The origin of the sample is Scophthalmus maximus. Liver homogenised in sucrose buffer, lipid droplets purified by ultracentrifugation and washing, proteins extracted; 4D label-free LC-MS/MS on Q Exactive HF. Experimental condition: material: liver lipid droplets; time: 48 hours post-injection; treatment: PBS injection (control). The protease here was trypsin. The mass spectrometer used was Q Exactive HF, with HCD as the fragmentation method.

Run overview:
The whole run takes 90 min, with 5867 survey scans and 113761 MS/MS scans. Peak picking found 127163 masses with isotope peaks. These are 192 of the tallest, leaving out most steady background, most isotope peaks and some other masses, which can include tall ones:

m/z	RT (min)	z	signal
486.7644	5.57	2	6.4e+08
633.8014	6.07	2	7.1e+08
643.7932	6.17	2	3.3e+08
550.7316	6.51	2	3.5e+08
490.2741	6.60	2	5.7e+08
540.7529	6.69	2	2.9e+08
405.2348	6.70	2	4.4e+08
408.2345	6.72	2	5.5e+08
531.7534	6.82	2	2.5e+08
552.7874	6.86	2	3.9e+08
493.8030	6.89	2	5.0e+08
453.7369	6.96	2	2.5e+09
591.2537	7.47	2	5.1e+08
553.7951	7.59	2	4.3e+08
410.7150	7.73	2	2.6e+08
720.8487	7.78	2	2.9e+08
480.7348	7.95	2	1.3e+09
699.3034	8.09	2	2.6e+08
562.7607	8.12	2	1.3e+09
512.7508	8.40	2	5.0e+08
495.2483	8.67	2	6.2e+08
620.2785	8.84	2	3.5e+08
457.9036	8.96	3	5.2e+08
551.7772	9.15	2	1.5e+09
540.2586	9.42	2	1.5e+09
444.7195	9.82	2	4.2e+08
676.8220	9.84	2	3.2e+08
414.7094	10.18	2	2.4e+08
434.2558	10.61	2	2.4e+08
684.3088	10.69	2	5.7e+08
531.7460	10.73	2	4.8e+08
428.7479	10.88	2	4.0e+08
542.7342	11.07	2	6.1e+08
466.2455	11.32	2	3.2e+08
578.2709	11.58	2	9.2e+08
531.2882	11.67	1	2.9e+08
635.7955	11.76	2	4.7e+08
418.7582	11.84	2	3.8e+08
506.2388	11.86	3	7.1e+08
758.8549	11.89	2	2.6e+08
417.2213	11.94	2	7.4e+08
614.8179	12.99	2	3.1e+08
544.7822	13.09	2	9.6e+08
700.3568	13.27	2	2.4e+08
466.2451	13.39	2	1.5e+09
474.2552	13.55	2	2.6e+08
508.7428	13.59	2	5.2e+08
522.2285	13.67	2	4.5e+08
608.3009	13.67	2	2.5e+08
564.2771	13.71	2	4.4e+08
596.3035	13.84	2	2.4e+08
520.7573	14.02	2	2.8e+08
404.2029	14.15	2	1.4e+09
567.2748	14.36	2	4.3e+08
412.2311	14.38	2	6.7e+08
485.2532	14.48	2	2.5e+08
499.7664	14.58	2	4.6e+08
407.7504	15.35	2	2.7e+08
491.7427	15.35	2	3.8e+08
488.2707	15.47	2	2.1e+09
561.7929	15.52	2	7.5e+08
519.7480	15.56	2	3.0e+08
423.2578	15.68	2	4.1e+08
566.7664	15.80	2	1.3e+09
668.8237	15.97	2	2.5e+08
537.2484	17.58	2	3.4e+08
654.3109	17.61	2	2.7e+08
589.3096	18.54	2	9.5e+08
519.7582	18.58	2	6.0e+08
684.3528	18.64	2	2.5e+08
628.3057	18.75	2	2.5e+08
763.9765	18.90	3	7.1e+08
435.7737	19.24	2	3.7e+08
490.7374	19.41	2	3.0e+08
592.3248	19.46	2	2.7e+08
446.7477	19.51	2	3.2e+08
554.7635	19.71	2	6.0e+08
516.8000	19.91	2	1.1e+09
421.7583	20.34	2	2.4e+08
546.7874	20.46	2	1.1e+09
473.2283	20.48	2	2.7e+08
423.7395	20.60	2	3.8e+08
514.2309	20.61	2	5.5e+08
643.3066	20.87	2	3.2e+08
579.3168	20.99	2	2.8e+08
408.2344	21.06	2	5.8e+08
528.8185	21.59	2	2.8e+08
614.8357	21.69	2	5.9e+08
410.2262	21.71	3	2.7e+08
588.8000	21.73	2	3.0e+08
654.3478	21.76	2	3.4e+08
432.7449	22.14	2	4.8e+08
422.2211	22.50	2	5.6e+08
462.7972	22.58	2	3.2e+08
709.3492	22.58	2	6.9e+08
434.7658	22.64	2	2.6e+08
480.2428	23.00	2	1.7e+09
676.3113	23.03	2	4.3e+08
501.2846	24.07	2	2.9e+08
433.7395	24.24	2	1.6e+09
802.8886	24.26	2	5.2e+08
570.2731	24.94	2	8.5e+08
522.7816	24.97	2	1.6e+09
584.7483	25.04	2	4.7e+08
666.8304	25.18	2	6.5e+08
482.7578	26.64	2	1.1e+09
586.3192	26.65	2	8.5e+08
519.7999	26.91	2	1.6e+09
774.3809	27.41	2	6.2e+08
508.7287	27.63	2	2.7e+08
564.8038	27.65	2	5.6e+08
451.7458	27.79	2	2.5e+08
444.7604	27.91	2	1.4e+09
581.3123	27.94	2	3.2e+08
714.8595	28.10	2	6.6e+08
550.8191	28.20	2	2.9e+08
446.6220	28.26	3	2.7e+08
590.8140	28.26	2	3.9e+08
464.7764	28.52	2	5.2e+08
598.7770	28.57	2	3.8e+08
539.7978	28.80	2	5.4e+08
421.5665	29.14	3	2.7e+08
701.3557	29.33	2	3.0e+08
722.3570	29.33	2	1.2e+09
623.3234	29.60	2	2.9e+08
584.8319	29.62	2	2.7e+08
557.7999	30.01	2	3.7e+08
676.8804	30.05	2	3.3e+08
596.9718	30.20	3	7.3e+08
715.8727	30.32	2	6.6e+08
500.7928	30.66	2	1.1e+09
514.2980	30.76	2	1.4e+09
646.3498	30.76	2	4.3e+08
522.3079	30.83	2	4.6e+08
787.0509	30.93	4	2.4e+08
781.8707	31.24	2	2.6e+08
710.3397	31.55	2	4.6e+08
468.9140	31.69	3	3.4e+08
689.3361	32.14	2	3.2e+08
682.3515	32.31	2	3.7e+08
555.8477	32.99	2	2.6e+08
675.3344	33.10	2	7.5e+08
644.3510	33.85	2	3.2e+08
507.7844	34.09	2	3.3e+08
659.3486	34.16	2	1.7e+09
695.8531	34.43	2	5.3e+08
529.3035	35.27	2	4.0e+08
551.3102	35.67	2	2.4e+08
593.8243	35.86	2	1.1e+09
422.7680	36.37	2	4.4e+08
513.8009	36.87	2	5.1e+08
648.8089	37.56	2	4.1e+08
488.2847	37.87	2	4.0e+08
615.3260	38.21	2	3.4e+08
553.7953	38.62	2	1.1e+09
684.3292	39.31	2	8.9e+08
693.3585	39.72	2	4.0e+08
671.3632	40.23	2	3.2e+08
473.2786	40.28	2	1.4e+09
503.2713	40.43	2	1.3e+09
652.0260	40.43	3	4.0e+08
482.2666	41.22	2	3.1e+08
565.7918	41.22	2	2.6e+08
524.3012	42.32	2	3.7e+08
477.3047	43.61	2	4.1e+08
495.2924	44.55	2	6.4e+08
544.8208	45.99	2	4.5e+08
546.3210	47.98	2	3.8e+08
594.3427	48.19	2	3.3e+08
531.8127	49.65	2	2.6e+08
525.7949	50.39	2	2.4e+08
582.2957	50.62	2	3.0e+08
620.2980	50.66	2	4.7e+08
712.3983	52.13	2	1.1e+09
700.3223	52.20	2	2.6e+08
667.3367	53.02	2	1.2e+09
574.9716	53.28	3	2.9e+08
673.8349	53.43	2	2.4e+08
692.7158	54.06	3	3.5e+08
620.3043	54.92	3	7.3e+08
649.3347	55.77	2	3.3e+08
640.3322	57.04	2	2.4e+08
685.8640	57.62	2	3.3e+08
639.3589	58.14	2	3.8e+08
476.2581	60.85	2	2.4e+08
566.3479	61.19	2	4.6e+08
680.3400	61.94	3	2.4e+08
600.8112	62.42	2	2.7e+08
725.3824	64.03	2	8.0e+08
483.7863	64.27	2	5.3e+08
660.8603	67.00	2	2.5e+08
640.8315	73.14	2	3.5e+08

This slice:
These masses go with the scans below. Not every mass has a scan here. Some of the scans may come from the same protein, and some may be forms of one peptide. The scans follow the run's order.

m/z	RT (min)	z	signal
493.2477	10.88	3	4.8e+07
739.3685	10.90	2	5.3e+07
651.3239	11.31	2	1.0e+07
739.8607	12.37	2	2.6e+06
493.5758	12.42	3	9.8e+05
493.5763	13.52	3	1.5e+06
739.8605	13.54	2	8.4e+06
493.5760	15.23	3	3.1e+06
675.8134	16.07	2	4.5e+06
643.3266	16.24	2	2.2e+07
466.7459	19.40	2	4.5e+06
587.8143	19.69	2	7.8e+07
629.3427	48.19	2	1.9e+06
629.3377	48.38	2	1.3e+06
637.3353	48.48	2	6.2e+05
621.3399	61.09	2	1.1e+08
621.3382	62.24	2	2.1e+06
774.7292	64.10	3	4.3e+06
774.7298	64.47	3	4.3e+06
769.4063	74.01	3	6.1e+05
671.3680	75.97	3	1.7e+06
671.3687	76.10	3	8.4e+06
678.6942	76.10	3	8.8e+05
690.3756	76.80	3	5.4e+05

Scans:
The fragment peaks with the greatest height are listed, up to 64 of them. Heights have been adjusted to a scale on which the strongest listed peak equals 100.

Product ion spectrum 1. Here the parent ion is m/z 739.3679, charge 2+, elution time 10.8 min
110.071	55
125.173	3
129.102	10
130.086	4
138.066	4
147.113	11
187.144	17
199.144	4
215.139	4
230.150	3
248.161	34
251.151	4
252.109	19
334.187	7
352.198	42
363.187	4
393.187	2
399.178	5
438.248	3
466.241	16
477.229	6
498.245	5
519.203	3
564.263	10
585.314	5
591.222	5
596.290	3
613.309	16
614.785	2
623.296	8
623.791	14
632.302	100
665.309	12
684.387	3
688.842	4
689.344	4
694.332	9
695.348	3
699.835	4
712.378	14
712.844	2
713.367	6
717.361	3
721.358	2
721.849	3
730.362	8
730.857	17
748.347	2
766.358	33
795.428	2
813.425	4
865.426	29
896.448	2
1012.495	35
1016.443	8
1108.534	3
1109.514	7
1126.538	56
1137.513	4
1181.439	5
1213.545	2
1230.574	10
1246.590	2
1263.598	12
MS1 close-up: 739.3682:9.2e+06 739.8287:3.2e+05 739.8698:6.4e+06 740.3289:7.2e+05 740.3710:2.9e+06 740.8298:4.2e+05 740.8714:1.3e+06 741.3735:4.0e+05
Peak identities:
m/z 110.071: imm. H
m/z 129.102: y1-H2O
m/z 130.086: y1-NH3
m/z 147.113: y1
m/z 187.144: a2
m/z 215.139: b2
m/z 230.150: y2-H2O
m/z 248.161: y2
m/z 251.151: LH internal
m/z 252.109: HN internal
m/z 334.187: b3-H2O
m/z 352.198: b3
m/z 363.187: y3
m/z 399.178: HNF internal
m/z 438.248: a4
m/z 466.241: b4
m/z 477.229: y4
m/z 498.245: HNFV internal
m/z 564.263: y5
m/z 585.314: a5
m/z 613.309: b5
m/z 623.296: y11-H2O²⁺
m/z 623.791: y11-NH3²⁺
m/z 632.302: y11²⁺
m/z 665.309: y6
m/z 684.387: a6
m/z 688.842: y12²⁺
m/z 689.344: y12²⁺ 13C
m/z 695.348: b6-NH3
m/z 712.378: b6
m/z 730.362: parent-H2O²⁺
m/z 730.857: parent-NH3²⁺
m/z 748.347: y7-H2O
m/z 766.358: y7
m/z 813.425: b7
m/z 865.426: y8
m/z 1012.495: y9
m/z 1108.534: y10-H2O
m/z 1109.514: y10-NH3
m/z 1126.538: y10
m/z 1213.545: b11-NH3
m/z 1230.574: b11
m/z 1263.598: y11
ID: TLHNFVTTSNDTK (confidence 0.99)

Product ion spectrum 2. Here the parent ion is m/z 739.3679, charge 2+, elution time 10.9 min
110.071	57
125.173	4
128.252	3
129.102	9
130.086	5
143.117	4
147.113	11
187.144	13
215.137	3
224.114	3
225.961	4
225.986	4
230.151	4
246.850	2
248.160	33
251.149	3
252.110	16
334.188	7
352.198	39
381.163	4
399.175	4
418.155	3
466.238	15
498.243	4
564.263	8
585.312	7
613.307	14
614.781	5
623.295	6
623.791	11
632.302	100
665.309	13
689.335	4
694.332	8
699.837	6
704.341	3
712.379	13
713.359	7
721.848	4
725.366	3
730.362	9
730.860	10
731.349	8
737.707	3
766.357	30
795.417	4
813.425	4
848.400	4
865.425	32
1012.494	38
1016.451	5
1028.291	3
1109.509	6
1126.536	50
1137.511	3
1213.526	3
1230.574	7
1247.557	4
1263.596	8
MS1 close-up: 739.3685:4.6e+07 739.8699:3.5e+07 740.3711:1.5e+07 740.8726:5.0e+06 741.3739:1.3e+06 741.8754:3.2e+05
Same precursor as scan 1 and at about the same time. Shared peaks include that scan's y5, y6, y7, y8, y9, y10, y11 and y11²⁺.
Peak identities:
m/z 110.071: imm. H
m/z 129.102: y1-H2O
m/z 130.086: y1-NH3
m/z 147.113: y1
m/z 187.144: a2
m/z 215.137: b2
m/z 224.114: HN-CO internal
m/z 230.151: y2-H2O
m/z 248.160: y2
m/z 251.149: LH internal
m/z 252.110: HN internal
m/z 334.188: b3-H2O
m/z 352.198: b3
m/z 399.175: HNF internal
m/z 418.155: TSND internal
m/z 466.238: b4
m/z 498.243: HNFV internal
m/z 564.263: y5
m/z 585.312: a5
m/z 613.307: b5
m/z 623.295: y11-H2O²⁺
m/z 623.791: y11-NH3²⁺
m/z 632.302: y11²⁺
m/z 665.309: y6
m/z 712.379: b6
m/z 730.362: parent-H2O²⁺
m/z 730.860: parent-NH3²⁺
m/z 766.357: y7
m/z 795.417: b7-H2O
m/z 813.425: b7
m/z 848.400: y8-NH3
m/z 865.425: y8
m/z 1012.494: y9
m/z 1109.509: y10-NH3
m/z 1126.536: y10
m/z 1230.574: b11
m/z 1263.596: y11
ID: TLHNFVTTSNDTK (confidence 0.99)

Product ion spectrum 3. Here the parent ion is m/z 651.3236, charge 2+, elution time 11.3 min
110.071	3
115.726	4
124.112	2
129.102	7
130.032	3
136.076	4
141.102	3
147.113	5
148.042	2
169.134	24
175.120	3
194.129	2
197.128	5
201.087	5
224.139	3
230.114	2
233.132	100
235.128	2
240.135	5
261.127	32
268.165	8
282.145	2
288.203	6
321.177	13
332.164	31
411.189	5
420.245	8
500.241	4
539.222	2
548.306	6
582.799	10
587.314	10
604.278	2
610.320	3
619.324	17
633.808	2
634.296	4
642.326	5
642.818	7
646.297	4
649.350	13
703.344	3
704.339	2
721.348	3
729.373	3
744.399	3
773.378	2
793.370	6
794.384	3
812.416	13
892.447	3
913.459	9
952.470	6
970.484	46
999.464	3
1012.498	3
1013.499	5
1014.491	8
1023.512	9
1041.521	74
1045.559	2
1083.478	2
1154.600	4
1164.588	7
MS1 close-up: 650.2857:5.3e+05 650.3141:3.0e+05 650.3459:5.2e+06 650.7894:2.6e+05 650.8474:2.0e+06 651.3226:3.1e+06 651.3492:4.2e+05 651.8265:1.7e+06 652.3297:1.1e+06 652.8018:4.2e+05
Peak identities:
m/z 129.102: y1-H2O
m/z 136.076: imm. Y
m/z 147.113: y1
m/z 197.128: b2-CH4SO
m/z 230.114: TQ internal
m/z 233.132: a2
m/z 261.127: b2
m/z 268.165: b3-CH4SO
m/z 321.177: y3
m/z 332.164: b3
m/z 420.245: y4
m/z 548.306: y5
m/z 619.324: parent-CH4SO²⁺
m/z 649.350: y6
m/z 812.416: y7
m/z 913.459: y8
m/z 952.470: y9-H2O
m/z 970.484: y9
m/z 1023.512: y10-H2O
m/z 1041.521: y10
m/z 1154.600: y11
ID: M[Oxidation]IAGTYTQVSSK (confidence 0.99)

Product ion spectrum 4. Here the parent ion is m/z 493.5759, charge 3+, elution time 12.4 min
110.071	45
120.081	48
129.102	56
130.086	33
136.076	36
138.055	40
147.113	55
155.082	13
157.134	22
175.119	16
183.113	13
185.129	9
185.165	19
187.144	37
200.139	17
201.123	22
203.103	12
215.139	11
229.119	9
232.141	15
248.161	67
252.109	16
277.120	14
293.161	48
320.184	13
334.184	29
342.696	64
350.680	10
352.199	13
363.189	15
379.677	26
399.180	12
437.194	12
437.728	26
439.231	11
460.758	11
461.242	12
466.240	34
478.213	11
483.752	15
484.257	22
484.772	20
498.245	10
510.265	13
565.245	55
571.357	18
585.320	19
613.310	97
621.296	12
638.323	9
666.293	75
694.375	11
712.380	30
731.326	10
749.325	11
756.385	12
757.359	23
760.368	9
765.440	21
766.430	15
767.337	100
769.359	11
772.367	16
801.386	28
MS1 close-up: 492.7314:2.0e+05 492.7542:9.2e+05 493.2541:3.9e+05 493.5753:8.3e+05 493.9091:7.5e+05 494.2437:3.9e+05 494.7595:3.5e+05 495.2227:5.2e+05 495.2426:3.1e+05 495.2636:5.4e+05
Against scan 1, this peptide measures about 0.98 Da heavier. Recurring here: that scan's b2, b3, b4, b5, b6, y1, y2 and y3. Shifted by that mass: scan 1's y4 to 478.213, y5 to 565.245, y6 to 666.293, y7 to 767.337.
Peak identities:
m/z 110.071: imm. H
m/z 120.081: imm. F
m/z 129.102: y1-H2O
m/z 130.086: y1-NH3
m/z 147.113: y1
m/z 183.113: VT-H2O internal
m/z 187.144: a2
m/z 201.123: VT internal
m/z 203.103: TT internal
m/z 215.139: b2
m/z 248.161: y2
m/z 252.109: HN internal
m/z 334.184: b3-H2O
m/z 352.199: b3
m/z 363.189: y3
m/z 399.180: HNF internal
m/z 466.240: b4
m/z 478.213: y4
m/z 498.245: HNFV internal
m/z 565.245: y5
m/z 613.310: b5
m/z 666.293: y6
m/z 694.375: b6-H2O
m/z 712.380: b6
m/z 749.325: y7-H2O
m/z 767.337: y7
ID: TLHNFVTTSN[Deamidated]DTK (confidence 0.99)

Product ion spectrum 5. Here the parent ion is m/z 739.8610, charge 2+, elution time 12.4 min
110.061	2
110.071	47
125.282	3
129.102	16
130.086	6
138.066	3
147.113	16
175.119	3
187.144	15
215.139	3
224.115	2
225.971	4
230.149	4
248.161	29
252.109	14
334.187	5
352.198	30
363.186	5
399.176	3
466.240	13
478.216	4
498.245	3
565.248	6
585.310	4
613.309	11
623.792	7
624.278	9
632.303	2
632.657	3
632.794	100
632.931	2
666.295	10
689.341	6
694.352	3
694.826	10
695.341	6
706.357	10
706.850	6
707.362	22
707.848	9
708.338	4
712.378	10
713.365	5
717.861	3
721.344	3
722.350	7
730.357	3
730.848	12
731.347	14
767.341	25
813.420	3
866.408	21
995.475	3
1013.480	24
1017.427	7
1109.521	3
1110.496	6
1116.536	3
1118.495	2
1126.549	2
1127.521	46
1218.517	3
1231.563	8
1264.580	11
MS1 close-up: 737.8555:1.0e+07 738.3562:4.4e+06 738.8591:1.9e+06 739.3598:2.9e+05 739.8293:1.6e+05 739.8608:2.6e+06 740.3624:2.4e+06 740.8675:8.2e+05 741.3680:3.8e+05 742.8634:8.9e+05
Same neutral mass as scan 4, at another charge and at about the same time. Shared peaks include that scan's b6, y1, y2, y3, y4, y5, y6 and y7.
Peak identities:
m/z 110.071: imm. H
m/z 129.102: y1-H2O
m/z 130.086: y1-NH3
m/z 147.113: y1
m/z 187.144: a2
m/z 215.139: b2
m/z 224.115: HN-CO internal
m/z 230.149: y2-H2O
m/z 248.161: y2
m/z 252.109: HN internal
m/z 334.187: b3-H2O
m/z 352.198: b3
m/z 363.186: y3
m/z 399.176: HNF internal
m/z 466.240: b4
m/z 478.216: y4
m/z 498.245: HNFV internal
m/z 565.248: y5
m/z 613.309: b5
m/z 623.792: y11-H2O²⁺
m/z 624.278: y11-NH3²⁺
m/z 632.794: y11²⁺
m/z 666.295: y6
m/z 689.341: y12²⁺
m/z 712.378: b6
m/z 730.848: parent-H2O²⁺
m/z 731.347: parent-NH3²⁺
m/z 767.341: y7
m/z 813.420: b7
m/z 866.408: y8
m/z 995.475: y9-H2O
m/z 1013.480: y9
m/z 1109.521: y10-H2O
m/z 1110.496: y10-NH3
m/z 1116.536: b10
m/z 1127.521: y10
m/z 1231.563: b11
m/z 1264.580: y11
ID: TLHNFVTTSN[Deamidated]DTK (confidence 0.99)

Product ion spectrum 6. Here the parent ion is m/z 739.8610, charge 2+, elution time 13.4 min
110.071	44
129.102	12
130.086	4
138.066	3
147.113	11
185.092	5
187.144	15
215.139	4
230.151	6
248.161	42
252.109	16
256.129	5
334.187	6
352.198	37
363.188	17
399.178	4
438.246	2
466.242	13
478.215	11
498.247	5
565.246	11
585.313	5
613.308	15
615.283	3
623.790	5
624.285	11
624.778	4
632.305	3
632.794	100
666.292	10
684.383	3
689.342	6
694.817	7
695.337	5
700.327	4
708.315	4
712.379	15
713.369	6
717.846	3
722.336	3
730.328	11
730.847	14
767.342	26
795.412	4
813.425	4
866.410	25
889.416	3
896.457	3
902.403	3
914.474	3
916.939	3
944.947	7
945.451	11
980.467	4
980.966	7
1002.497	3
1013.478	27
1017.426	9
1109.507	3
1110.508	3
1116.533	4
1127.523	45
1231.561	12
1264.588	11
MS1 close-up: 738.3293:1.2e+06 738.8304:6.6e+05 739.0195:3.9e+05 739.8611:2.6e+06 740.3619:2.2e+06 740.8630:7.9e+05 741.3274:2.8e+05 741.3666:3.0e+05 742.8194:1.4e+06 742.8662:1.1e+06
The same precursor as scan 5. Recurring here: scan 5's y6, y7, y8, y9, y10, y11, y11²⁺ and y12²⁺.
Peak identities:
m/z 110.071: imm. H
m/z 129.102: y1-H2O
m/z 130.086: y1-NH3
m/z 147.113: y1
m/z 187.144: a2
m/z 215.139: b2
m/z 230.151: y2-H2O
m/z 248.161: y2
m/z 252.109: HN internal
m/z 334.187: b3-H2O
m/z 352.198: b3
m/z 363.188: y3
m/z 399.178: HNF internal
m/z 438.246: a4
m/z 466.242: b4
m/z 478.215: y4
m/z 498.247: HNFV internal
m/z 565.246: y5
m/z 585.313: a5
m/z 613.308: b5
m/z 623.790: y11-H2O²⁺
m/z 624.285: y11-NH3²⁺
m/z 632.794: y11²⁺
m/z 666.292: y6
m/z 684.383: a6
m/z 689.342: y12²⁺
m/z 712.379: b6
m/z 730.847: parent-H2O²⁺
m/z 767.342: y7
m/z 795.412: b7-H2O
m/z 813.425: b7
m/z 866.410: y8
m/z 896.457: b8-H2O
m/z 914.474: b8
m/z 1013.478: y9
m/z 1109.507: y10-H2O
m/z 1110.508: y10-H2O 13C
m/z 1116.533: b10
m/z 1127.523: y10
m/z 1231.561: b11
m/z 1264.588: y11
ID: TLHNFVTTSN[Deamidated]DTK (confidence 0.99)

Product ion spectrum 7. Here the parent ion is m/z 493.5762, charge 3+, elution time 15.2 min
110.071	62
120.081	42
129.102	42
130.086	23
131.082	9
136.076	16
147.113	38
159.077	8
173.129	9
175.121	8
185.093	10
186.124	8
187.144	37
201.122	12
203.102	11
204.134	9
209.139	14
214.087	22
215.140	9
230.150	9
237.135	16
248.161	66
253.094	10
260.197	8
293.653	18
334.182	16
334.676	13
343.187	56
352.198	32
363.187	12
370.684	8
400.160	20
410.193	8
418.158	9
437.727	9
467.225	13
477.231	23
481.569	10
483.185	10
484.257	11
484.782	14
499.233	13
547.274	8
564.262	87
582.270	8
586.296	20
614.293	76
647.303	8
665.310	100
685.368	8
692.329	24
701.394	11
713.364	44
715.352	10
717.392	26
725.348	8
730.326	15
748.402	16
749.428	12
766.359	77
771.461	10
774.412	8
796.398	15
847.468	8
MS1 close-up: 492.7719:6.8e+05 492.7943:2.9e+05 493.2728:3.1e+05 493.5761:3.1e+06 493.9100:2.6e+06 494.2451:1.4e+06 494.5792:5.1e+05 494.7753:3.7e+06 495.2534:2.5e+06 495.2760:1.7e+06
The same neutral mass as scan 5, at another charge, but 3 min later. A modification may sit on another residue here, which would move the fragments between the two sites. The peaks in common include that scan's b2, b3, y1, y2 and y3.
Peak identities:
m/z 110.071: imm. H
m/z 120.081: imm. F
m/z 129.102: y1-H2O
m/z 130.086: y1-NH3
m/z 147.113: y1
m/z 173.129: VT-CO internal
m/z 185.093: TT-H2O internal
m/z 187.144: a2
m/z 201.122: VT internal
m/z 203.102: TT internal
m/z 215.140: b2
m/z 230.150: y2-H2O
m/z 248.161: y2
m/z 253.094: HN[Deamidated] internal
m/z 352.198: b3
m/z 363.187: y3
m/z 400.160: HN[Deamidated]F internal
m/z 418.158: TSND internal
m/z 467.225: b4
m/z 477.231: y4
m/z 499.233: HN[Deamidated]FV internal
m/z 564.262: y5
m/z 586.296: a5
m/z 614.293: b5
m/z 647.303: y6-H2O
m/z 665.310: y6
m/z 685.368: a6
m/z 713.364: b6
m/z 766.359: y7
m/z 796.398: b7-H2O
ID: TLHN[Deamidated]FVTTSNDTK (confidence 0.99)

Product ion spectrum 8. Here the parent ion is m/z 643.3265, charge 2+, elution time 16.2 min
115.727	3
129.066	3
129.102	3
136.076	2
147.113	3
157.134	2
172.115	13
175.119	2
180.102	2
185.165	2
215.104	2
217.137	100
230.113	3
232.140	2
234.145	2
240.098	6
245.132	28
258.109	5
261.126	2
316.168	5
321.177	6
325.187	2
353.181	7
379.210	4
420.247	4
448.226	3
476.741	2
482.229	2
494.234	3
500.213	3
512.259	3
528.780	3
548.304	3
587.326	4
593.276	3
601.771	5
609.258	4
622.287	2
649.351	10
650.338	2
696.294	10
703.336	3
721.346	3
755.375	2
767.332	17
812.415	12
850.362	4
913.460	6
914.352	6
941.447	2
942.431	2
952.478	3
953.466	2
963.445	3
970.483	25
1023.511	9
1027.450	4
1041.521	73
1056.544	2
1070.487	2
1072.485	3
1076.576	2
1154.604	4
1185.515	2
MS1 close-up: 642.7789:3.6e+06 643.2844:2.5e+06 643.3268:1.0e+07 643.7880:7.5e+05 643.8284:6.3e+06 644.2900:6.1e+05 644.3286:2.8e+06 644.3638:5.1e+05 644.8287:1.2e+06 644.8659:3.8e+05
Against scan 3, the neutral mass is about 15.99 Da lighter. Recurring here: that scan's y4, y5, y6, y7, y8, y9, y10 and y11. Shifted by that mass: scan 3's b2 to 245.132, b3 to 316.168.
Peak identities:
m/z 129.066: AG internal
m/z 129.102: y1-H2O
m/z 136.076: imm. Y
m/z 147.113: y1
m/z 217.137: a2
m/z 230.113: TQ internal
m/z 234.145: y2
m/z 245.132: b2
m/z 316.168: b3
m/z 321.177: y3
m/z 420.247: y4
m/z 448.226: y8-H2O²⁺
m/z 476.741: y9-H2O²⁺
m/z 512.259: y10-H2O²⁺
m/z 548.304: y5
m/z 649.351: y6
m/z 812.415: y7
m/z 913.460: y8
m/z 952.478: y9-H2O
m/z 953.466: y9-NH3
m/z 970.483: y9
m/z 1023.511: y10-H2O
m/z 1041.521: y10
m/z 1154.604: y11
ID: MIAGTYTQVSSK (confidence 0.99)

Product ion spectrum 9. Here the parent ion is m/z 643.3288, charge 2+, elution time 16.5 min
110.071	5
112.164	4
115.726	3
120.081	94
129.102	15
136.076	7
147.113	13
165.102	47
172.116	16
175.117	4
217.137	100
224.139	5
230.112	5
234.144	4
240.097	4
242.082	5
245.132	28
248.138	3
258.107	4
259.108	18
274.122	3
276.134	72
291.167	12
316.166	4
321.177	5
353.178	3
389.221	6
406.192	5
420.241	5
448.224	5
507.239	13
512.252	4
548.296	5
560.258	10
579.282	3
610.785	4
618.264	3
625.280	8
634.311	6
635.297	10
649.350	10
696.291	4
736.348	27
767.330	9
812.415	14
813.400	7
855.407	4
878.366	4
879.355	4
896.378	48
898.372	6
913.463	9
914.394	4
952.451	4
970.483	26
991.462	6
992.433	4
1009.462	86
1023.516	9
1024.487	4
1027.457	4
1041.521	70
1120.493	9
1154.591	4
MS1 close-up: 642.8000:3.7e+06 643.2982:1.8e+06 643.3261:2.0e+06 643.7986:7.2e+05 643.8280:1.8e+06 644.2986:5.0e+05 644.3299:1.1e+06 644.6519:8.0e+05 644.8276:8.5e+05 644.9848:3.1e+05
Same precursor as scan 8 and at about the same time. Recurring here: scan 8's y2, y3, y4, y6, y7, y8, y9 and y10.
Peak identities:
m/z 129.102: y1-H2O
m/z 136.076: imm. Y
m/z 147.113: y1
m/z 217.137: a2
m/z 230.112: AGT internal
m/z 234.144: y2
m/z 245.132: b2
m/z 316.166: b3
m/z 321.177: y3
m/z 420.241: y4
m/z 448.224: y8-H2O²⁺
m/z 649.350: y6
m/z 812.415: y7
m/z 913.463: y8
m/z 970.483: y9
m/z 1023.516: y10-H2O
m/z 1024.487: y10-NH3
m/z 1041.521: y10
ID: MIAGTYTQVSSK (confidence 0.99)

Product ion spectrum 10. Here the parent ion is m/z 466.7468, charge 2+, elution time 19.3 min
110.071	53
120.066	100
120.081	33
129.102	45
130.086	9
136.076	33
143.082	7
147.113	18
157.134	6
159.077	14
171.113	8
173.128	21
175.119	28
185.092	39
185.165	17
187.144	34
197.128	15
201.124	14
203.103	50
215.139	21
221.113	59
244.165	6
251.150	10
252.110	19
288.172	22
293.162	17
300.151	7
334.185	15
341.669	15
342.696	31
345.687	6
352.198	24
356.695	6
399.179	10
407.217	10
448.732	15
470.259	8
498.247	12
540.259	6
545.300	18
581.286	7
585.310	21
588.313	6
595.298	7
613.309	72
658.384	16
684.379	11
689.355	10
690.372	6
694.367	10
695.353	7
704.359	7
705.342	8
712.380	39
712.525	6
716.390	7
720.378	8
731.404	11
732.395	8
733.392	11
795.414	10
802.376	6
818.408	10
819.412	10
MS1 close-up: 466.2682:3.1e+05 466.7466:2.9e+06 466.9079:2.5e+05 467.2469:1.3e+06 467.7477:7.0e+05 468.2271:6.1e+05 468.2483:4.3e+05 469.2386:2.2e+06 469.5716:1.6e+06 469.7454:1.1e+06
Against scan 1, this peptide measures about 545.24 Da lighter. Recurring here: scan 1's b2, b3, b5 and b6. Moved by the same mass: that scan's y6 to 120.066 (y1 here), y7 to 221.113 (y2 here).
Peak identities:
m/z 110.071: imm. H
m/z 120.066: y1
m/z 120.081: imm. F
m/z 173.128: VT-CO internal
m/z 187.144: a2
m/z 197.128: b2-H2O
m/z 201.124: VT internal
m/z 203.103: y2-H2O
m/z 215.139: b2
m/z 221.113: y2
m/z 251.150: LH internal
m/z 252.110: HN internal
m/z 334.185: b3-H2O
m/z 352.198: b3
m/z 356.695: b6²⁺
m/z 399.179: HNF internal
m/z 407.217: b7²⁺
m/z 498.247: HNFV internal
m/z 585.310: a5
m/z 595.298: b5-H2O
m/z 613.309: b5
m/z 684.379: a6
m/z 694.367: b6-H2O
m/z 695.353: b6-NH3
m/z 712.380: b6
m/z 795.414: b7-H2O
ID: TLHNFVTT (confidence 0.95)

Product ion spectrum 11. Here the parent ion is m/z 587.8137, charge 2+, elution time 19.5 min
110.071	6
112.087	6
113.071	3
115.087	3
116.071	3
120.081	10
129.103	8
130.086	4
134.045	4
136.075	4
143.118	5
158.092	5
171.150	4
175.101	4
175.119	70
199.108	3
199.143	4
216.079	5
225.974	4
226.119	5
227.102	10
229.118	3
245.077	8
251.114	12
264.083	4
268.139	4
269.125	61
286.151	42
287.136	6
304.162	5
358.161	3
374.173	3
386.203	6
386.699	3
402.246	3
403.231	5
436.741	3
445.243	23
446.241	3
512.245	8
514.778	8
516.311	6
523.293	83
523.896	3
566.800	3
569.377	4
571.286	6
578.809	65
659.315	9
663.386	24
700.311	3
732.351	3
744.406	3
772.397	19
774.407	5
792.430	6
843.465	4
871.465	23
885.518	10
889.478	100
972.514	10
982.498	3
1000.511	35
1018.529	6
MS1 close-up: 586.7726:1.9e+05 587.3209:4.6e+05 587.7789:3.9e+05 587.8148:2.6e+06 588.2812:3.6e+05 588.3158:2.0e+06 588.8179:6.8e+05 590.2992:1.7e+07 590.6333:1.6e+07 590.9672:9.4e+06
Peak identities:
m/z 112.087: imm. R-NH3
m/z 120.081: imm. F
m/z 158.092: y1-NH3
m/z 175.119: y1
m/z 199.108: PE-CO internal
m/z 227.102: PE internal
m/z 229.118: VE internal
m/z 268.139: b2-H2O
m/z 269.125: b2-NH3
m/z 286.151: b2
m/z 287.136: y2-NH3
m/z 304.162: y2
m/z 374.173: PEF internal
m/z 386.203: y3-NH3
m/z 386.699: b6²⁺
m/z 403.231: y3
m/z 445.243: y7²⁺
m/z 512.245: b4
m/z 514.778: y8-NH3²⁺
m/z 516.311: y4
m/z 523.293: y8²⁺
m/z 578.809: parent-H2O²⁺
m/z 659.315: b5
m/z 663.386: y5
m/z 744.406: a6
m/z 772.397: b6
m/z 774.407: y6-H2O
m/z 792.430: y6
m/z 871.465: b7
m/z 889.478: y7
m/z 972.514: a8
m/z 982.498: b8-H2O
m/z 1000.511: b8
ID: ERPEFLVER (confidence 0.99)

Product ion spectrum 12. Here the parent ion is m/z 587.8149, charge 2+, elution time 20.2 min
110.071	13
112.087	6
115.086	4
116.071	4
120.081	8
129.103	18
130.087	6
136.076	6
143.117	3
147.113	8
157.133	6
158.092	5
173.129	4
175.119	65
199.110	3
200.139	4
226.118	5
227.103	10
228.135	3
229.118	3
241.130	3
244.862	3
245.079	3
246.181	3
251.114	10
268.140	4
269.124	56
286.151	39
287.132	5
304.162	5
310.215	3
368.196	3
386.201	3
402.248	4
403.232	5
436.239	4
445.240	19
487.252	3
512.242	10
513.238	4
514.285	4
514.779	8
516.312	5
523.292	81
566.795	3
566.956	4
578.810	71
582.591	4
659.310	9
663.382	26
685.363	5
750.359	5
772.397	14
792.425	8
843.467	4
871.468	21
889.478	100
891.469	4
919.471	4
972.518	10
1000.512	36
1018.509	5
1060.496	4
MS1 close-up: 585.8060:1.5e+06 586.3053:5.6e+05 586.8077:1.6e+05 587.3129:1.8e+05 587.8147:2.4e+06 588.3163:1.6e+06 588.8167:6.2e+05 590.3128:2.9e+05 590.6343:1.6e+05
The same precursor as scan 11. Shared peaks include that scan's y2, y3, y4, y5, y6, y7, y7²⁺ and y8²⁺.
Peak identities:
m/z 112.087: imm. R-NH3
m/z 120.081: imm. F
m/z 158.092: y1-NH3
m/z 175.119: y1
m/z 227.103: PE internal
m/z 229.118: VE internal
m/z 268.140: b2-H2O
m/z 269.124: b2-NH3
m/z 286.151: b2
m/z 287.132: y2-NH3
m/z 304.162: y2
m/z 386.201: y3-NH3
m/z 403.232: y3
m/z 436.239: b7²⁺
m/z 445.240: y7²⁺
m/z 487.252: PEFL internal
m/z 512.242: b4
m/z 514.285: y8-H2O²⁺
m/z 514.779: y8-NH3²⁺
m/z 516.312: y4
m/z 523.292: y8²⁺
m/z 578.810: parent-H2O²⁺
m/z 659.310: b5
m/z 663.382: y5
m/z 772.397: b6
m/z 792.425: y6
m/z 843.467: a7
m/z 871.468: b7
m/z 889.478: y7
m/z 972.518: a8
m/z 1000.512: b8
ID: ERPEFLVER (confidence 0.99)

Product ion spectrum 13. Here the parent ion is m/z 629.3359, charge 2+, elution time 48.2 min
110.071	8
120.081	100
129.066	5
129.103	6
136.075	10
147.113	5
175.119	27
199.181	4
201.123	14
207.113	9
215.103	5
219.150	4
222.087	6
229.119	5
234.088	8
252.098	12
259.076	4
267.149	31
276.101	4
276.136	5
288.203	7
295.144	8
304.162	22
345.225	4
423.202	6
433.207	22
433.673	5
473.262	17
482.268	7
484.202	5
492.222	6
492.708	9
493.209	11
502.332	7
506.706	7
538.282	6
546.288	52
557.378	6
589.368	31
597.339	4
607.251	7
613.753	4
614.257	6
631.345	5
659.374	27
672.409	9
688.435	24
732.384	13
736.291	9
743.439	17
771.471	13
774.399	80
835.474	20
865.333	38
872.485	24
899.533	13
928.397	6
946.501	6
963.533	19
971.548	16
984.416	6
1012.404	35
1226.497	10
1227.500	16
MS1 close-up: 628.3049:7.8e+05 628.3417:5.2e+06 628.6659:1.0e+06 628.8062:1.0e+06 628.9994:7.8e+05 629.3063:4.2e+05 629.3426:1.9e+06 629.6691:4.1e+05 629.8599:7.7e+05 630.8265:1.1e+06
Peak identities:
m/z 120.081: imm. F
m/z 175.119: y1
m/z 267.149: a2
m/z 288.203: y2
m/z 295.144: b2
m/z 423.202: b3
m/z 473.262: y8-H2O²⁺
m/z 482.268: y8²⁺
m/z 502.332: y4
m/z 589.368: y5
m/z 597.339: parent-CH4SO²⁺
m/z 688.435: y6
m/z 771.471: y7-CH4SO
m/z 835.474: y7
m/z 899.533: y8-CH4SO
m/z 946.501: y8-NH3
m/z 963.533: y8
ID: FFQM[Oxidation]VSTIIR (confidence 0.99)
Likely co-fragmented peptide: AGPEHDEEFVDILEER (3+), giving b2 129.066, y2 304.162, y3 433.207, b5 492.222, y4 546.288, b6 607.251, y5 659.374, b7 736.291, y6 774.399, b8 865.333, b9 1012.404, b11 1226.497

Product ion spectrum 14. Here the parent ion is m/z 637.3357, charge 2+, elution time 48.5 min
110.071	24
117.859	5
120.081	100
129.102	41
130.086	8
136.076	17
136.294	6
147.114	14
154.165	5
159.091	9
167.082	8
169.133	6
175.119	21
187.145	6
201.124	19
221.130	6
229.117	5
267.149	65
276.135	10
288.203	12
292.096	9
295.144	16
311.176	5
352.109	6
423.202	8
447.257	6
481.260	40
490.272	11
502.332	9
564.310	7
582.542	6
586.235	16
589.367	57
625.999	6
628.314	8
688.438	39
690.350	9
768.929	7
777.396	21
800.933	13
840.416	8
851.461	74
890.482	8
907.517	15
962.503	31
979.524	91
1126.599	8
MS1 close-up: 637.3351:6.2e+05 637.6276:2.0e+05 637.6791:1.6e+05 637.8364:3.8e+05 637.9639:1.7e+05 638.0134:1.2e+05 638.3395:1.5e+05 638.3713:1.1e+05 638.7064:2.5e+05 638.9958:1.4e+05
Compared with scan 13, the neutral mass is about 16.00 Da heavier. The peaks in common include that scan's b2, b3, y1, y2, y4, y5 and y6. Moved by the same mass, divided by the ion's charge: scan 13's y7 to 851.461, y8 to 979.524, y8²⁺ to 490.272.
Peak identities:
m/z 120.081: imm. F
m/z 175.119: y1
m/z 267.149: a2
m/z 276.135: FQ internal
m/z 288.203: y2
m/z 292.096: QM[Dioxidation] internal
m/z 295.144: b2
m/z 423.202: b3
m/z 481.260: y8-H2O²⁺
m/z 490.272: y8²⁺
m/z 502.332: y4
m/z 586.235: b4
m/z 589.367: y5
m/z 688.438: y6
m/z 851.461: y7
m/z 962.503: y8-NH3
m/z 979.524: y8
m/z 1126.599: y9
ID: FFQM[Dioxidation]VSTIIR (confidence 0.90)

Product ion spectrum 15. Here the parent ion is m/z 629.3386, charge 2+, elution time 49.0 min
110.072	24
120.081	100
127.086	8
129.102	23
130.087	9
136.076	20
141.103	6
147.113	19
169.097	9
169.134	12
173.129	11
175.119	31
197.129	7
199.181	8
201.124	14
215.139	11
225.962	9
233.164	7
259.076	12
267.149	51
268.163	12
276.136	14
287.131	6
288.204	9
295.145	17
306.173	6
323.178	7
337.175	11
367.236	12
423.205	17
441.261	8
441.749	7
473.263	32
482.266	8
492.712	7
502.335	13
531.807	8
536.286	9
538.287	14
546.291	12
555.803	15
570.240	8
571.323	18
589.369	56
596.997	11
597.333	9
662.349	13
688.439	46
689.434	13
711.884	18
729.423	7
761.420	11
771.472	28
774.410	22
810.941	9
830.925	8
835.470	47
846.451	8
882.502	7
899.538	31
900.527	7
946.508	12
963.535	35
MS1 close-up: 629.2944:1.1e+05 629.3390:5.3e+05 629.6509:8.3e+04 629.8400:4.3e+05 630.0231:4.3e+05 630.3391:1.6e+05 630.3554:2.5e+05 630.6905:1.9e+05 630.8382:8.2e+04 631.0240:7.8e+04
Same precursor as scan 13. Recurring here: that scan's y1, y2, y4, y5, y6, y7, y8 and y8²⁺.
Peak identities:
m/z 120.081: imm. F
m/z 175.119: y1
m/z 197.129: TI-H2O internal
m/z 215.139: TI internal
m/z 267.149: a2
m/z 276.136: FQ internal
m/z 288.204: y2
m/z 295.145: b2
m/z 423.205: b3
m/z 473.263: y8-H2O²⁺
m/z 482.266: y8²⁺
m/z 502.335: y4
m/z 555.803: y9²⁺
m/z 570.240: b4
m/z 589.369: y5
m/z 688.439: y6
m/z 771.472: y7-CH4SO
m/z 835.470: y7
m/z 899.538: y8-CH4SO
m/z 946.508: y8-NH3
m/z 963.535: y8
ID: FFQM[Oxidation]VSTIIR (confidence 0.99)

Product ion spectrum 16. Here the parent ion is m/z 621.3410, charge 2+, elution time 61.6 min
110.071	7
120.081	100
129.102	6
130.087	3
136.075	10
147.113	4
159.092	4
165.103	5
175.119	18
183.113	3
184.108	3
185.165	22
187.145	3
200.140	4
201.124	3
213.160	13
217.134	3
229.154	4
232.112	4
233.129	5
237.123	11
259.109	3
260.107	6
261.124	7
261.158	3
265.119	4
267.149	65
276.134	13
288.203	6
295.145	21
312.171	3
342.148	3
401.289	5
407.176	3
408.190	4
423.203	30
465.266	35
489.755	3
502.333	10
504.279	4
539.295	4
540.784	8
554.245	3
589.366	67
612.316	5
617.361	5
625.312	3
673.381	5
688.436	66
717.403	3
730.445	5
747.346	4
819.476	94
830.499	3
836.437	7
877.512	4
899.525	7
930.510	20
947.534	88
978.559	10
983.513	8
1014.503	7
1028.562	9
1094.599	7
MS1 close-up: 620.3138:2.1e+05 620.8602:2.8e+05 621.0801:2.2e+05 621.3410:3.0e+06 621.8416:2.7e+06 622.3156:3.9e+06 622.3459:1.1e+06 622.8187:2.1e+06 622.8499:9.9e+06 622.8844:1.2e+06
Relative to scan 13, the neutral mass is about 15.99 Da lighter. Recurring here: that scan's b2, b3, y1, y2, y4, y5 and y6. Moved by the same mass: scan 13's y7 to 819.476, y8 to 947.534.
Peak identities:
m/z 120.081: imm. F
m/z 175.119: y1
m/z 232.112: QM-CO internal
m/z 260.107: QM internal
m/z 267.149: a2
m/z 276.134: FQ internal
m/z 288.203: y2
m/z 295.145: b2
m/z 401.289: y3
m/z 407.176: FQM internal
m/z 423.203: b3
m/z 465.266: y8-H2O²⁺
m/z 502.333: y4
m/z 539.295: y9-NH3²⁺
m/z 554.245: b4
m/z 589.366: y5
m/z 688.436: y6
m/z 819.476: y7
m/z 930.510: y8-NH3
m/z 947.534: y8
m/z 1094.599: y9
ID: FFQMVSTIIR (confidence 0.99)

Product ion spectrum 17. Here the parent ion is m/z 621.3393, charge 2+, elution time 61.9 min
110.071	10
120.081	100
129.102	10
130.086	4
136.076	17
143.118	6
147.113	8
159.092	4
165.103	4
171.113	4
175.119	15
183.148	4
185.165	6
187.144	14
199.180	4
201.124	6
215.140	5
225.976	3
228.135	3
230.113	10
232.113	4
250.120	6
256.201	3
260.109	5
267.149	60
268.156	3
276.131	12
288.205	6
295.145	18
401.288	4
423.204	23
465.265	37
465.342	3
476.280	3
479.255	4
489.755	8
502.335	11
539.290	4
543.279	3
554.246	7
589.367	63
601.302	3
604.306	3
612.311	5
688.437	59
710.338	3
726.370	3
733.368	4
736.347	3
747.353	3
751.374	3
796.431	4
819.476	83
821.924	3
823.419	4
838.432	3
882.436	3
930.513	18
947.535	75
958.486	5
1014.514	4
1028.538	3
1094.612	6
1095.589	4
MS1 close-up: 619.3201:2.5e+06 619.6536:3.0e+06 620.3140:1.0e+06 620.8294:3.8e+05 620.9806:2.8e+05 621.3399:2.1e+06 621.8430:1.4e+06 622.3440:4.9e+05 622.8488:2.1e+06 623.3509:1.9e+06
The same precursor as scan 16 and at about the same time. The peaks in common include scan 16's y2, y3, y4, y5, y6, y7, y8 and y9.
Peak identities:
m/z 120.081: imm. F
m/z 175.119: y1
m/z 187.144: TI-CO internal
m/z 215.140: TI internal
m/z 232.113: QM-CO internal
m/z 260.109: QM internal
m/z 267.149: a2
m/z 288.205: y2
m/z 295.145: b2
m/z 401.288: y3
m/z 423.204: b3
m/z 465.265: y8-H2O²⁺
m/z 502.335: y4
m/z 539.290: y9-NH3²⁺
m/z 554.246: b4
m/z 589.367: y5
m/z 688.437: y6
m/z 819.476: y7
m/z 930.513: y8-NH3
m/z 947.535: y8
m/z 1094.612: y9
ID: FFQMVSTIIR (confidence 0.99)

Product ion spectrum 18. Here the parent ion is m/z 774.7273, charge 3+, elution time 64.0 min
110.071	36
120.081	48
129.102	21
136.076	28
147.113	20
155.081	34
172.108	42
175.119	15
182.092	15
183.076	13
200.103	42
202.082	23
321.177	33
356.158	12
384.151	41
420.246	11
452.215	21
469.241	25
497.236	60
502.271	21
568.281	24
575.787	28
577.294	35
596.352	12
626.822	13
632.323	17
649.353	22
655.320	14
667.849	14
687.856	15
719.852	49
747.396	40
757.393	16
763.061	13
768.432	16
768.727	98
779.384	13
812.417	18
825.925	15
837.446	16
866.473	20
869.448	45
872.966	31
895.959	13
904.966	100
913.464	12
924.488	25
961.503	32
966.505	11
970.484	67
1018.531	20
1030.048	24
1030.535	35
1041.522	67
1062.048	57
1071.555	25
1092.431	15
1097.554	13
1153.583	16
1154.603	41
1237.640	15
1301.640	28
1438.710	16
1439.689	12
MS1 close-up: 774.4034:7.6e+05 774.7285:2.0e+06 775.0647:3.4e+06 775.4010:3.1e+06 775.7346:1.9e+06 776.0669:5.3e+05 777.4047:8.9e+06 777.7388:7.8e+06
Compared with scan 3, this peptide measures about 1020.53 Da heavier. Shared peaks include that scan's y3, y4, y6, y7, y8, y9, y10 and y11.
Peak identities:
m/z 110.071: imm. H
m/z 129.102: y1-H2O
m/z 136.076: imm. Y
m/z 147.113: y1
m/z 172.108: a2
m/z 182.092: b2-H2O
m/z 183.076: b2-NH3
m/z 200.103: b2
m/z 202.082: SN internal
m/z 321.177: y3
m/z 384.151: b4-NH3
m/z 420.246: y4
m/z 497.236: b5-NH3
m/z 502.271: b10-H2O²⁺
m/z 568.281: b6-NH3
m/z 575.787: b11-H2O²⁺
m/z 632.323: y6-NH3
m/z 649.353: y6
m/z 667.849: b13-H2O²⁺
m/z 687.856: y13-CH4SO²⁺
m/z 719.852: y13²⁺
m/z 768.727: parent-H2O³⁺
m/z 812.417: y7
m/z 825.925: y15²⁺
m/z 837.446: y16-CH4SO²⁺
m/z 866.473: b9-H2O
m/z 869.448: y16²⁺
m/z 872.966: y17-CH4SO²⁺
m/z 895.959: y17-H2O²⁺
m/z 904.966: y17²⁺
m/z 913.464: y8
m/z 961.503: y18²⁺
m/z 970.484: y9
m/z 1018.531: y19²⁺
m/z 1030.048: y20-CH4SO²⁺
m/z 1041.522: y10
m/z 1062.048: y20²⁺
m/z 1097.554: y21²⁺
m/z 1154.603: y11
m/z 1237.640: y12-CH4SO
m/z 1301.640: y12
m/z 1438.710: y13
ID: QASNIASLVHM[Oxidation]IAGTYTQVSSK (confidence 0.99)

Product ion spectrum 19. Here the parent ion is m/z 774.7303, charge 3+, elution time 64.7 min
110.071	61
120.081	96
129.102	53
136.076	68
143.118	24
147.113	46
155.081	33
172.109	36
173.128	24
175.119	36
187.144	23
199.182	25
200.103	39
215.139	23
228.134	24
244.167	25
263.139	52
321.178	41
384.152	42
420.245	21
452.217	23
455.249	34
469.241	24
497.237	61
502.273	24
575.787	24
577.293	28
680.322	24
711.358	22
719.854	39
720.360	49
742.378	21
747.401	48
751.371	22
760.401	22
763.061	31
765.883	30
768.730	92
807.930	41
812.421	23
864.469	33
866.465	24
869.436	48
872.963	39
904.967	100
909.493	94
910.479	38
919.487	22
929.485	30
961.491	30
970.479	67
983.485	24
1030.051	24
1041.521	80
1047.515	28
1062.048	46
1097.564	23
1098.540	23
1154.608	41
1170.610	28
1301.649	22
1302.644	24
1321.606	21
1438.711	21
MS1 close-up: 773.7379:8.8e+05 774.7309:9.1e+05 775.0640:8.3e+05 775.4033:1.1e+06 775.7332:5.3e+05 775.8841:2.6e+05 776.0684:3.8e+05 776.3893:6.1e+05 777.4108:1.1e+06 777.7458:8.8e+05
The same precursor as scan 18. Shared peaks include scan 18's y11, y12, y13, y13²⁺, y16²⁺, y17²⁺, y20²⁺ and y21²⁺.
Peak identities:
m/z 110.071: imm. H
m/z 129.102: y1-H2O
m/z 136.076: imm. Y
m/z 147.113: y1
m/z 172.109: a2
m/z 200.103: b2
m/z 228.134: NI internal
m/z 321.178: y3
m/z 384.152: b4-NH3
m/z 420.245: y4
m/z 497.237: b5-NH3
m/z 502.273: b10-H2O²⁺
m/z 575.787: b11-H2O²⁺
m/z 719.854: y13²⁺
m/z 720.360: y13²⁺ 13C
m/z 768.730: parent-H2O³⁺
m/z 812.421: y7
m/z 866.465: b9-H2O
m/z 869.436: y16²⁺
m/z 872.963: y17-CH4SO²⁺
m/z 904.967: y17²⁺
m/z 970.479: y9
m/z 1030.051: y20-CH4SO²⁺
m/z 1041.521: y10
m/z 1062.048: y20²⁺
m/z 1097.564: y21²⁺
m/z 1154.608: y11
m/z 1301.649: y12
m/z 1302.644: y12 13C
m/z 1438.711: y13
ID: QASNIASLVHM[Oxidation]IAGTYTQVSSK (confidence 0.99)

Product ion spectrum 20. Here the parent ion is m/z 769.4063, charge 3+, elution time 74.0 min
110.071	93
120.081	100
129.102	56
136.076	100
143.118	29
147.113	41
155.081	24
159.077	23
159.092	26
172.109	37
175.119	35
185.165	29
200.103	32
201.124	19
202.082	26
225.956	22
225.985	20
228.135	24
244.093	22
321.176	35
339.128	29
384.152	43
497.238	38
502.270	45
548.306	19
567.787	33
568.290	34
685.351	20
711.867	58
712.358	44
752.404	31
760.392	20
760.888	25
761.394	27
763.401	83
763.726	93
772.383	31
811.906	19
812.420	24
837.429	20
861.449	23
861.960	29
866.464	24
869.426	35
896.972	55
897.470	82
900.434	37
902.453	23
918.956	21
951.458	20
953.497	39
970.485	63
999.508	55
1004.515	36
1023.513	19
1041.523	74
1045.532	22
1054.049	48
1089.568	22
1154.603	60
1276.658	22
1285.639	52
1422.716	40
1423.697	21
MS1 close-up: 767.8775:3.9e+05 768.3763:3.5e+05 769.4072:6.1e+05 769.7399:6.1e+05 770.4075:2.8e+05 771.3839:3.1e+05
Relative to scan 18, the neutral mass is about 15.96 Da lighter. The peaks in common include scan 18's b2, y1, y3, y7, y9, y10 and y11. Moved by the same mass, divided by the ion's charge: scan 18's y13 to 1422.716, y13²⁺ to 711.867, y16²⁺ to 861.449, y17²⁺ to 896.972, y20²⁺ to 1054.049.
Peak identities:
m/z 110.071: imm. H
m/z 129.102: y1-H2O
m/z 136.076: imm. Y
m/z 147.113: y1
m/z 159.077: AS internal
m/z 172.109: a2
m/z 200.103: b2
m/z 201.124: SL internal
m/z 202.082: SN internal
m/z 228.135: NI internal
m/z 321.176: y3
m/z 384.152: b4-NH3
m/z 497.238: b5-NH3
m/z 502.270: b10-H2O²⁺
m/z 548.306: y5
m/z 567.787: b11-H2O²⁺
m/z 568.290: b11-NH3²⁺
m/z 711.867: y13²⁺
m/z 761.394: y14²⁺
m/z 763.401: parent-H2O³⁺
m/z 763.726: parent-NH3³⁺
m/z 812.420: y7
m/z 861.449: y16²⁺
m/z 866.464: b9-H2O
m/z 896.972: y17²⁺
m/z 897.470: y17²⁺ 13C
m/z 953.497: y18²⁺
m/z 970.485: y9
m/z 1004.515: b10-NH3
m/z 1023.513: y10-H2O
m/z 1041.523: y10
m/z 1045.532: y20-NH3²⁺
m/z 1054.049: y20²⁺
m/z 1089.568: y21²⁺
m/z 1154.603: y11
m/z 1285.639: y12
m/z 1422.716: y13
ID: QASNIASLVHMIAGTYTQVSSK (confidence 0.90)

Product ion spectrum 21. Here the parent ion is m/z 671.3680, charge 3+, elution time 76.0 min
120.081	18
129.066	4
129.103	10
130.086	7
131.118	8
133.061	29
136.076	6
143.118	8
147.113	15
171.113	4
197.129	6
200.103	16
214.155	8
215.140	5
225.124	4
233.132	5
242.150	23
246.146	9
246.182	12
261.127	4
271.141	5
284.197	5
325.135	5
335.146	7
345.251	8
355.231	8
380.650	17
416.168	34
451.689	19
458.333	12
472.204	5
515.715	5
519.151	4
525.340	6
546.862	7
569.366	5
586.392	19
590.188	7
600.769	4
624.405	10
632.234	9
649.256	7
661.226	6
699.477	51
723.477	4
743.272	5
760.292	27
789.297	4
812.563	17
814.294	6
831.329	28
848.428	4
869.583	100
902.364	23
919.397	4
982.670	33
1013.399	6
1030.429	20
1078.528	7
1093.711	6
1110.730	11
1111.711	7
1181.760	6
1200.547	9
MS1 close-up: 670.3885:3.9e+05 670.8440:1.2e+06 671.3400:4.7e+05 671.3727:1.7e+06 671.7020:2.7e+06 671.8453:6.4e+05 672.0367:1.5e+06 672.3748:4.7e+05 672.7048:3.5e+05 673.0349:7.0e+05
Peak identities:
m/z 129.103: y1-H2O
m/z 130.086: y1-NH3
m/z 143.118: LG-CO internal
m/z 147.113: y1
m/z 171.113: LG internal
m/z 200.103: QA internal
m/z 214.155: a2
m/z 225.124: b2-NH3
m/z 242.150: b2
m/z 246.182: y2
m/z 271.141: QAA internal
m/z 284.197: LGI internal
m/z 345.251: y3
m/z 458.333: y4
m/z 472.204: b4
m/z 519.151: QDDC[Carbamidomethyl] internal
m/z 569.366: y5-NH3
m/z 586.392: y5
m/z 632.234: b5
m/z 699.477: y6
m/z 743.272: b6-NH3
m/z 760.292: b6
m/z 812.563: y7
m/z 814.294: b7-NH3
m/z 831.329: b7
m/z 869.583: y8
m/z 902.364: b8
m/z 982.670: y9
m/z 1013.399: b9-NH3
m/z 1030.429: b9
m/z 1093.711: y10-NH3
m/z 1110.730: y10
m/z 1181.760: y11
m/z 1200.547: b11
ID: LQDDC[Carbamidomethyl]QAAQLGILQLVVK (confidence 0.99)

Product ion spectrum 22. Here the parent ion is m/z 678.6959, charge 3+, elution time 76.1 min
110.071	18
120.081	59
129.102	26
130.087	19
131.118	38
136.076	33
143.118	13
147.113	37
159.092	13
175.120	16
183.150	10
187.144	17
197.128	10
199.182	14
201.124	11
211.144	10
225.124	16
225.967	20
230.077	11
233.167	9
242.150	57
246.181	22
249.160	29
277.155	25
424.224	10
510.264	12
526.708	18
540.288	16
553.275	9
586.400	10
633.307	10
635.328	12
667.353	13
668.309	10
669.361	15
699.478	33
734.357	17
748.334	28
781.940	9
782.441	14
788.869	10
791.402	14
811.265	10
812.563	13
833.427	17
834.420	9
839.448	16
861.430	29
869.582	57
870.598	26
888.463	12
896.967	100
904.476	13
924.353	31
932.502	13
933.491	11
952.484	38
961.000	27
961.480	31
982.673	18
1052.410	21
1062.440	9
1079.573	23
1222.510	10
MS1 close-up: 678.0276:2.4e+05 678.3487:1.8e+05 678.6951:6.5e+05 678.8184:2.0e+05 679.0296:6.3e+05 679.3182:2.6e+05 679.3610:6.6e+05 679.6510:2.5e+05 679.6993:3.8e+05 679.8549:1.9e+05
Against scan 21, this peptide measures about 21.98 Da heavier. Recurring here: scan 21's b2, y1, y2, y5, y6, y7, y8 and y9. Moved by the same mass: scan 21's b8 to 924.353, b9 to 1052.410, b11 to 1222.510.
Peak identities:
m/z 129.102: y1-H2O
m/z 130.087: y1-NH3
m/z 147.113: y1
m/z 225.124: b2-NH3
m/z 242.150: b2
m/z 246.181: y2
m/z 586.400: y5
m/z 699.478: y6
m/z 812.563: y7
m/z 839.448: y15²⁺
m/z 869.582: y8
m/z 888.463: y16-NH3²⁺
m/z 896.967: y16²⁺
m/z 924.353: b8
m/z 952.484: y17-NH3²⁺
m/z 961.000: y17²⁺
m/z 982.673: y9
m/z 1052.410: b9
m/z 1222.510: b11
ID: LQDDC[Carbamidomethyl]QAAQLGILQLVVK and a sodium ion in place of a proton (+21.982 Da), position not fixed by the fragments (confidence 0.90)

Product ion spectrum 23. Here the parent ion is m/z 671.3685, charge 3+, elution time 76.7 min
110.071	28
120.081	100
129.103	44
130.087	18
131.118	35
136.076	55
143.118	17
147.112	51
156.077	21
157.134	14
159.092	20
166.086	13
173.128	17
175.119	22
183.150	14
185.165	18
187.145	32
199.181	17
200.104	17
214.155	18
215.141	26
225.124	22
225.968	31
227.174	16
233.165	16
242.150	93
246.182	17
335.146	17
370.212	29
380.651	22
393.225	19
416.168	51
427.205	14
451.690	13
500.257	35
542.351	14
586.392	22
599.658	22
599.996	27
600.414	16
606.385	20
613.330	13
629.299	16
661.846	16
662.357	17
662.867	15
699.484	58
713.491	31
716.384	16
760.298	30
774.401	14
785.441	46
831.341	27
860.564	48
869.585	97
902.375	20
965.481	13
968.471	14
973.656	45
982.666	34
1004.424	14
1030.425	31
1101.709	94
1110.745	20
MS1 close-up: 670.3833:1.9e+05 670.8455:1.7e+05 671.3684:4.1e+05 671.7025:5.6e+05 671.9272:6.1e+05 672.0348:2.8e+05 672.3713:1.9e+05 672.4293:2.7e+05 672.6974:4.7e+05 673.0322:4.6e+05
Same precursor as scan 21. Recurring here: that scan's b8, b9, y1, y2, y5, y6, y8 and y9.
Peak identities:
m/z 129.103: y1-H2O
m/z 130.087: y1-NH3
m/z 147.112: y1
m/z 173.128: y3²⁺
m/z 214.155: a2
m/z 225.124: b2-NH3
m/z 242.150: b2
m/z 246.182: y2
m/z 370.212: AQLG internal
m/z 586.392: y5
m/z 699.484: y6
m/z 760.298: b6
m/z 831.341: b7
m/z 869.585: y8
m/z 902.375: b8
m/z 982.666: y9
m/z 1030.425: b9
ID: LQDDC[Carbamidomethyl]QAAQLGILQLVVK (confidence 0.99)

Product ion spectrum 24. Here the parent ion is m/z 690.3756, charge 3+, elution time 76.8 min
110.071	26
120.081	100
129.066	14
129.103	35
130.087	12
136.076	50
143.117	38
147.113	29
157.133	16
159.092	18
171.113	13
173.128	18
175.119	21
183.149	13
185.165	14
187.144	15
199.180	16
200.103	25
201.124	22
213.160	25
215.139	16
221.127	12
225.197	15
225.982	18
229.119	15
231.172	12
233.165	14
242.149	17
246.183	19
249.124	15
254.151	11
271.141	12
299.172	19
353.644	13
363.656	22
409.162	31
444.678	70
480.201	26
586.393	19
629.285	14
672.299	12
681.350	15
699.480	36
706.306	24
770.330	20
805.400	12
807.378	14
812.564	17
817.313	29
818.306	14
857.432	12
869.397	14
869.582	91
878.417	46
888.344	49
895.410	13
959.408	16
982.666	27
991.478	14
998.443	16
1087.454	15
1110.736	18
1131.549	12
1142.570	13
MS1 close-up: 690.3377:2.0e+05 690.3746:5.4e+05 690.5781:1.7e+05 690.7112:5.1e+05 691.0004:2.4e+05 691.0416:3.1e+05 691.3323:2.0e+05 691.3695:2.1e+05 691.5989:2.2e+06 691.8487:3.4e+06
Compared with scan 23, this peptide measures about 57.02 Da heavier. Shared peaks include that scan's y1, y2, y3²⁺, y5, y6, y8 and y9. Shifted by that mass: that scan's b2 to 299.172, b6 to 817.313, b7 to 888.344, b9 to 1087.454.
Peak identities:
m/z 129.103: y1-H2O
m/z 130.087: y1-NH3
m/z 143.117: a1
m/z 147.113: y1
m/z 171.113: b1
m/z 173.128: y3²⁺
m/z 246.183: y2
m/z 271.141: QAA internal
m/z 299.172: b2
m/z 586.393: y5
m/z 699.480: y6
m/z 812.564: y7
m/z 817.313: b6
m/z 869.582: y8
m/z 888.344: b7
m/z 982.666: y9
m/z 1087.454: b9
m/z 1110.736: y10
ID: [Carbamidomethyl]-LQDDC[Carbamidomethyl]QAAQLGILQLVVK (confidence 0.85)

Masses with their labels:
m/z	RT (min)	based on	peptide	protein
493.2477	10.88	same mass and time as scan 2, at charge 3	TLHNFVTTSNDTK	Uncharacterized protein (A0A8D3DIM4)
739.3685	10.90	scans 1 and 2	TLHNFVTTSNDTK	Uncharacterized protein (A0A8D3DIM4)
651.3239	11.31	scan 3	M[Oxidation]IAGTYTQVSSK	Uncharacterized protein (A0A8D3DIM4)
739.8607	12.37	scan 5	TLHNFVTTSN[Deamidated]DTK	Uncharacterized protein (A0A8D3DIM4)
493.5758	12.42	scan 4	TLHNFVTTSN[Deamidated]DTK	Uncharacterized protein (A0A8D3DIM4)
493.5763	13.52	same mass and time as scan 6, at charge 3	TLHNFVTTSN[Deamidated]DTK	Uncharacterized protein (A0A8D3DIM4)
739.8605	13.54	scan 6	TLHNFVTTSN[Deamidated]DTK	Uncharacterized protein (A0A8D3DIM4)
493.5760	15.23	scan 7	TLHN[Deamidated]FVTTSNDTK	Uncharacterized protein (A0A8D3DIM4)
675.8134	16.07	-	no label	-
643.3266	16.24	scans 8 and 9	MIAGTYTQVSSK	Uncharacterized protein (A0A8D3DIM4)
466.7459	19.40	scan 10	TLHNFVTT	Uncharacterized protein (A0A8D3DIM4)
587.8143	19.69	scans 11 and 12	ERPEFLVER	Uncharacterized protein (A0A8D3DIM4)
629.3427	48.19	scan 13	FFQM[Oxidation]VSTIIR	Uncharacterized protein (A0A8D3DIM4)
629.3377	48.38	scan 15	FFQM[Oxidation]VSTIIR	Uncharacterized protein (A0A8D3DIM4)
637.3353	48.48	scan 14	FFQM[Dioxidation]VSTIIR	Uncharacterized protein (A0A8D3DIM4)
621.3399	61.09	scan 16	FFQMVSTIIR	Uncharacterized protein (A0A8D3DIM4)
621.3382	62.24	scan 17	FFQMVSTIIR	Uncharacterized protein (A0A8D3DIM4)
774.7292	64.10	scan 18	QASNIASLVHM[Oxidation]IAGTYTQVSSK	Uncharacterized protein (A0A8D3DIM4)
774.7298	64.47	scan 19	QASNIASLVHM[Oxidation]IAGTYTQVSSK	Uncharacterized protein (A0A8D3DIM4)
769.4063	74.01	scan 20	QASNIASLVHMIAGTYTQVSSK	Uncharacterized protein (A0A8D3DIM4)
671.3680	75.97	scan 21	LQDDC[Carbamidomethyl]QAAQLGILQLVVK	Uncharacterized protein (A0A8D3DIM4)
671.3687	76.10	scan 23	LQDDC[Carbamidomethyl]QAAQLGILQLVVK	Uncharacterized protein (A0A8D3DIM4)
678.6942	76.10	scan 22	LQDDC[Carbamidomethyl]QAAQLGILQLVVK, carrying a sodium ion in place of a proton (+21.982 Da) at an undetermined site	Uncharacterized protein (A0A8D3DIM4)
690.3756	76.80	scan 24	[Carbamidomethyl]-LQDDC[Carbamidomethyl]QAAQLGILQLVVK	Uncharacterized protein (A0A8D3DIM4)

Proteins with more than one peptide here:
- Scans 1, 2, 3, 4, 5, 6, 7, 8, 9, 10, 11, 12, 13, 14, 15, 16, 17, 18, 19, 20, 21, 22, 23 and 24: 7 peptides of Uncharacterized protein (LOC118299030, A0A8D3DIM4). These scans cover residues 519-528, 534-546, 566-587, 605-613 and 616-633 of its 683 residues.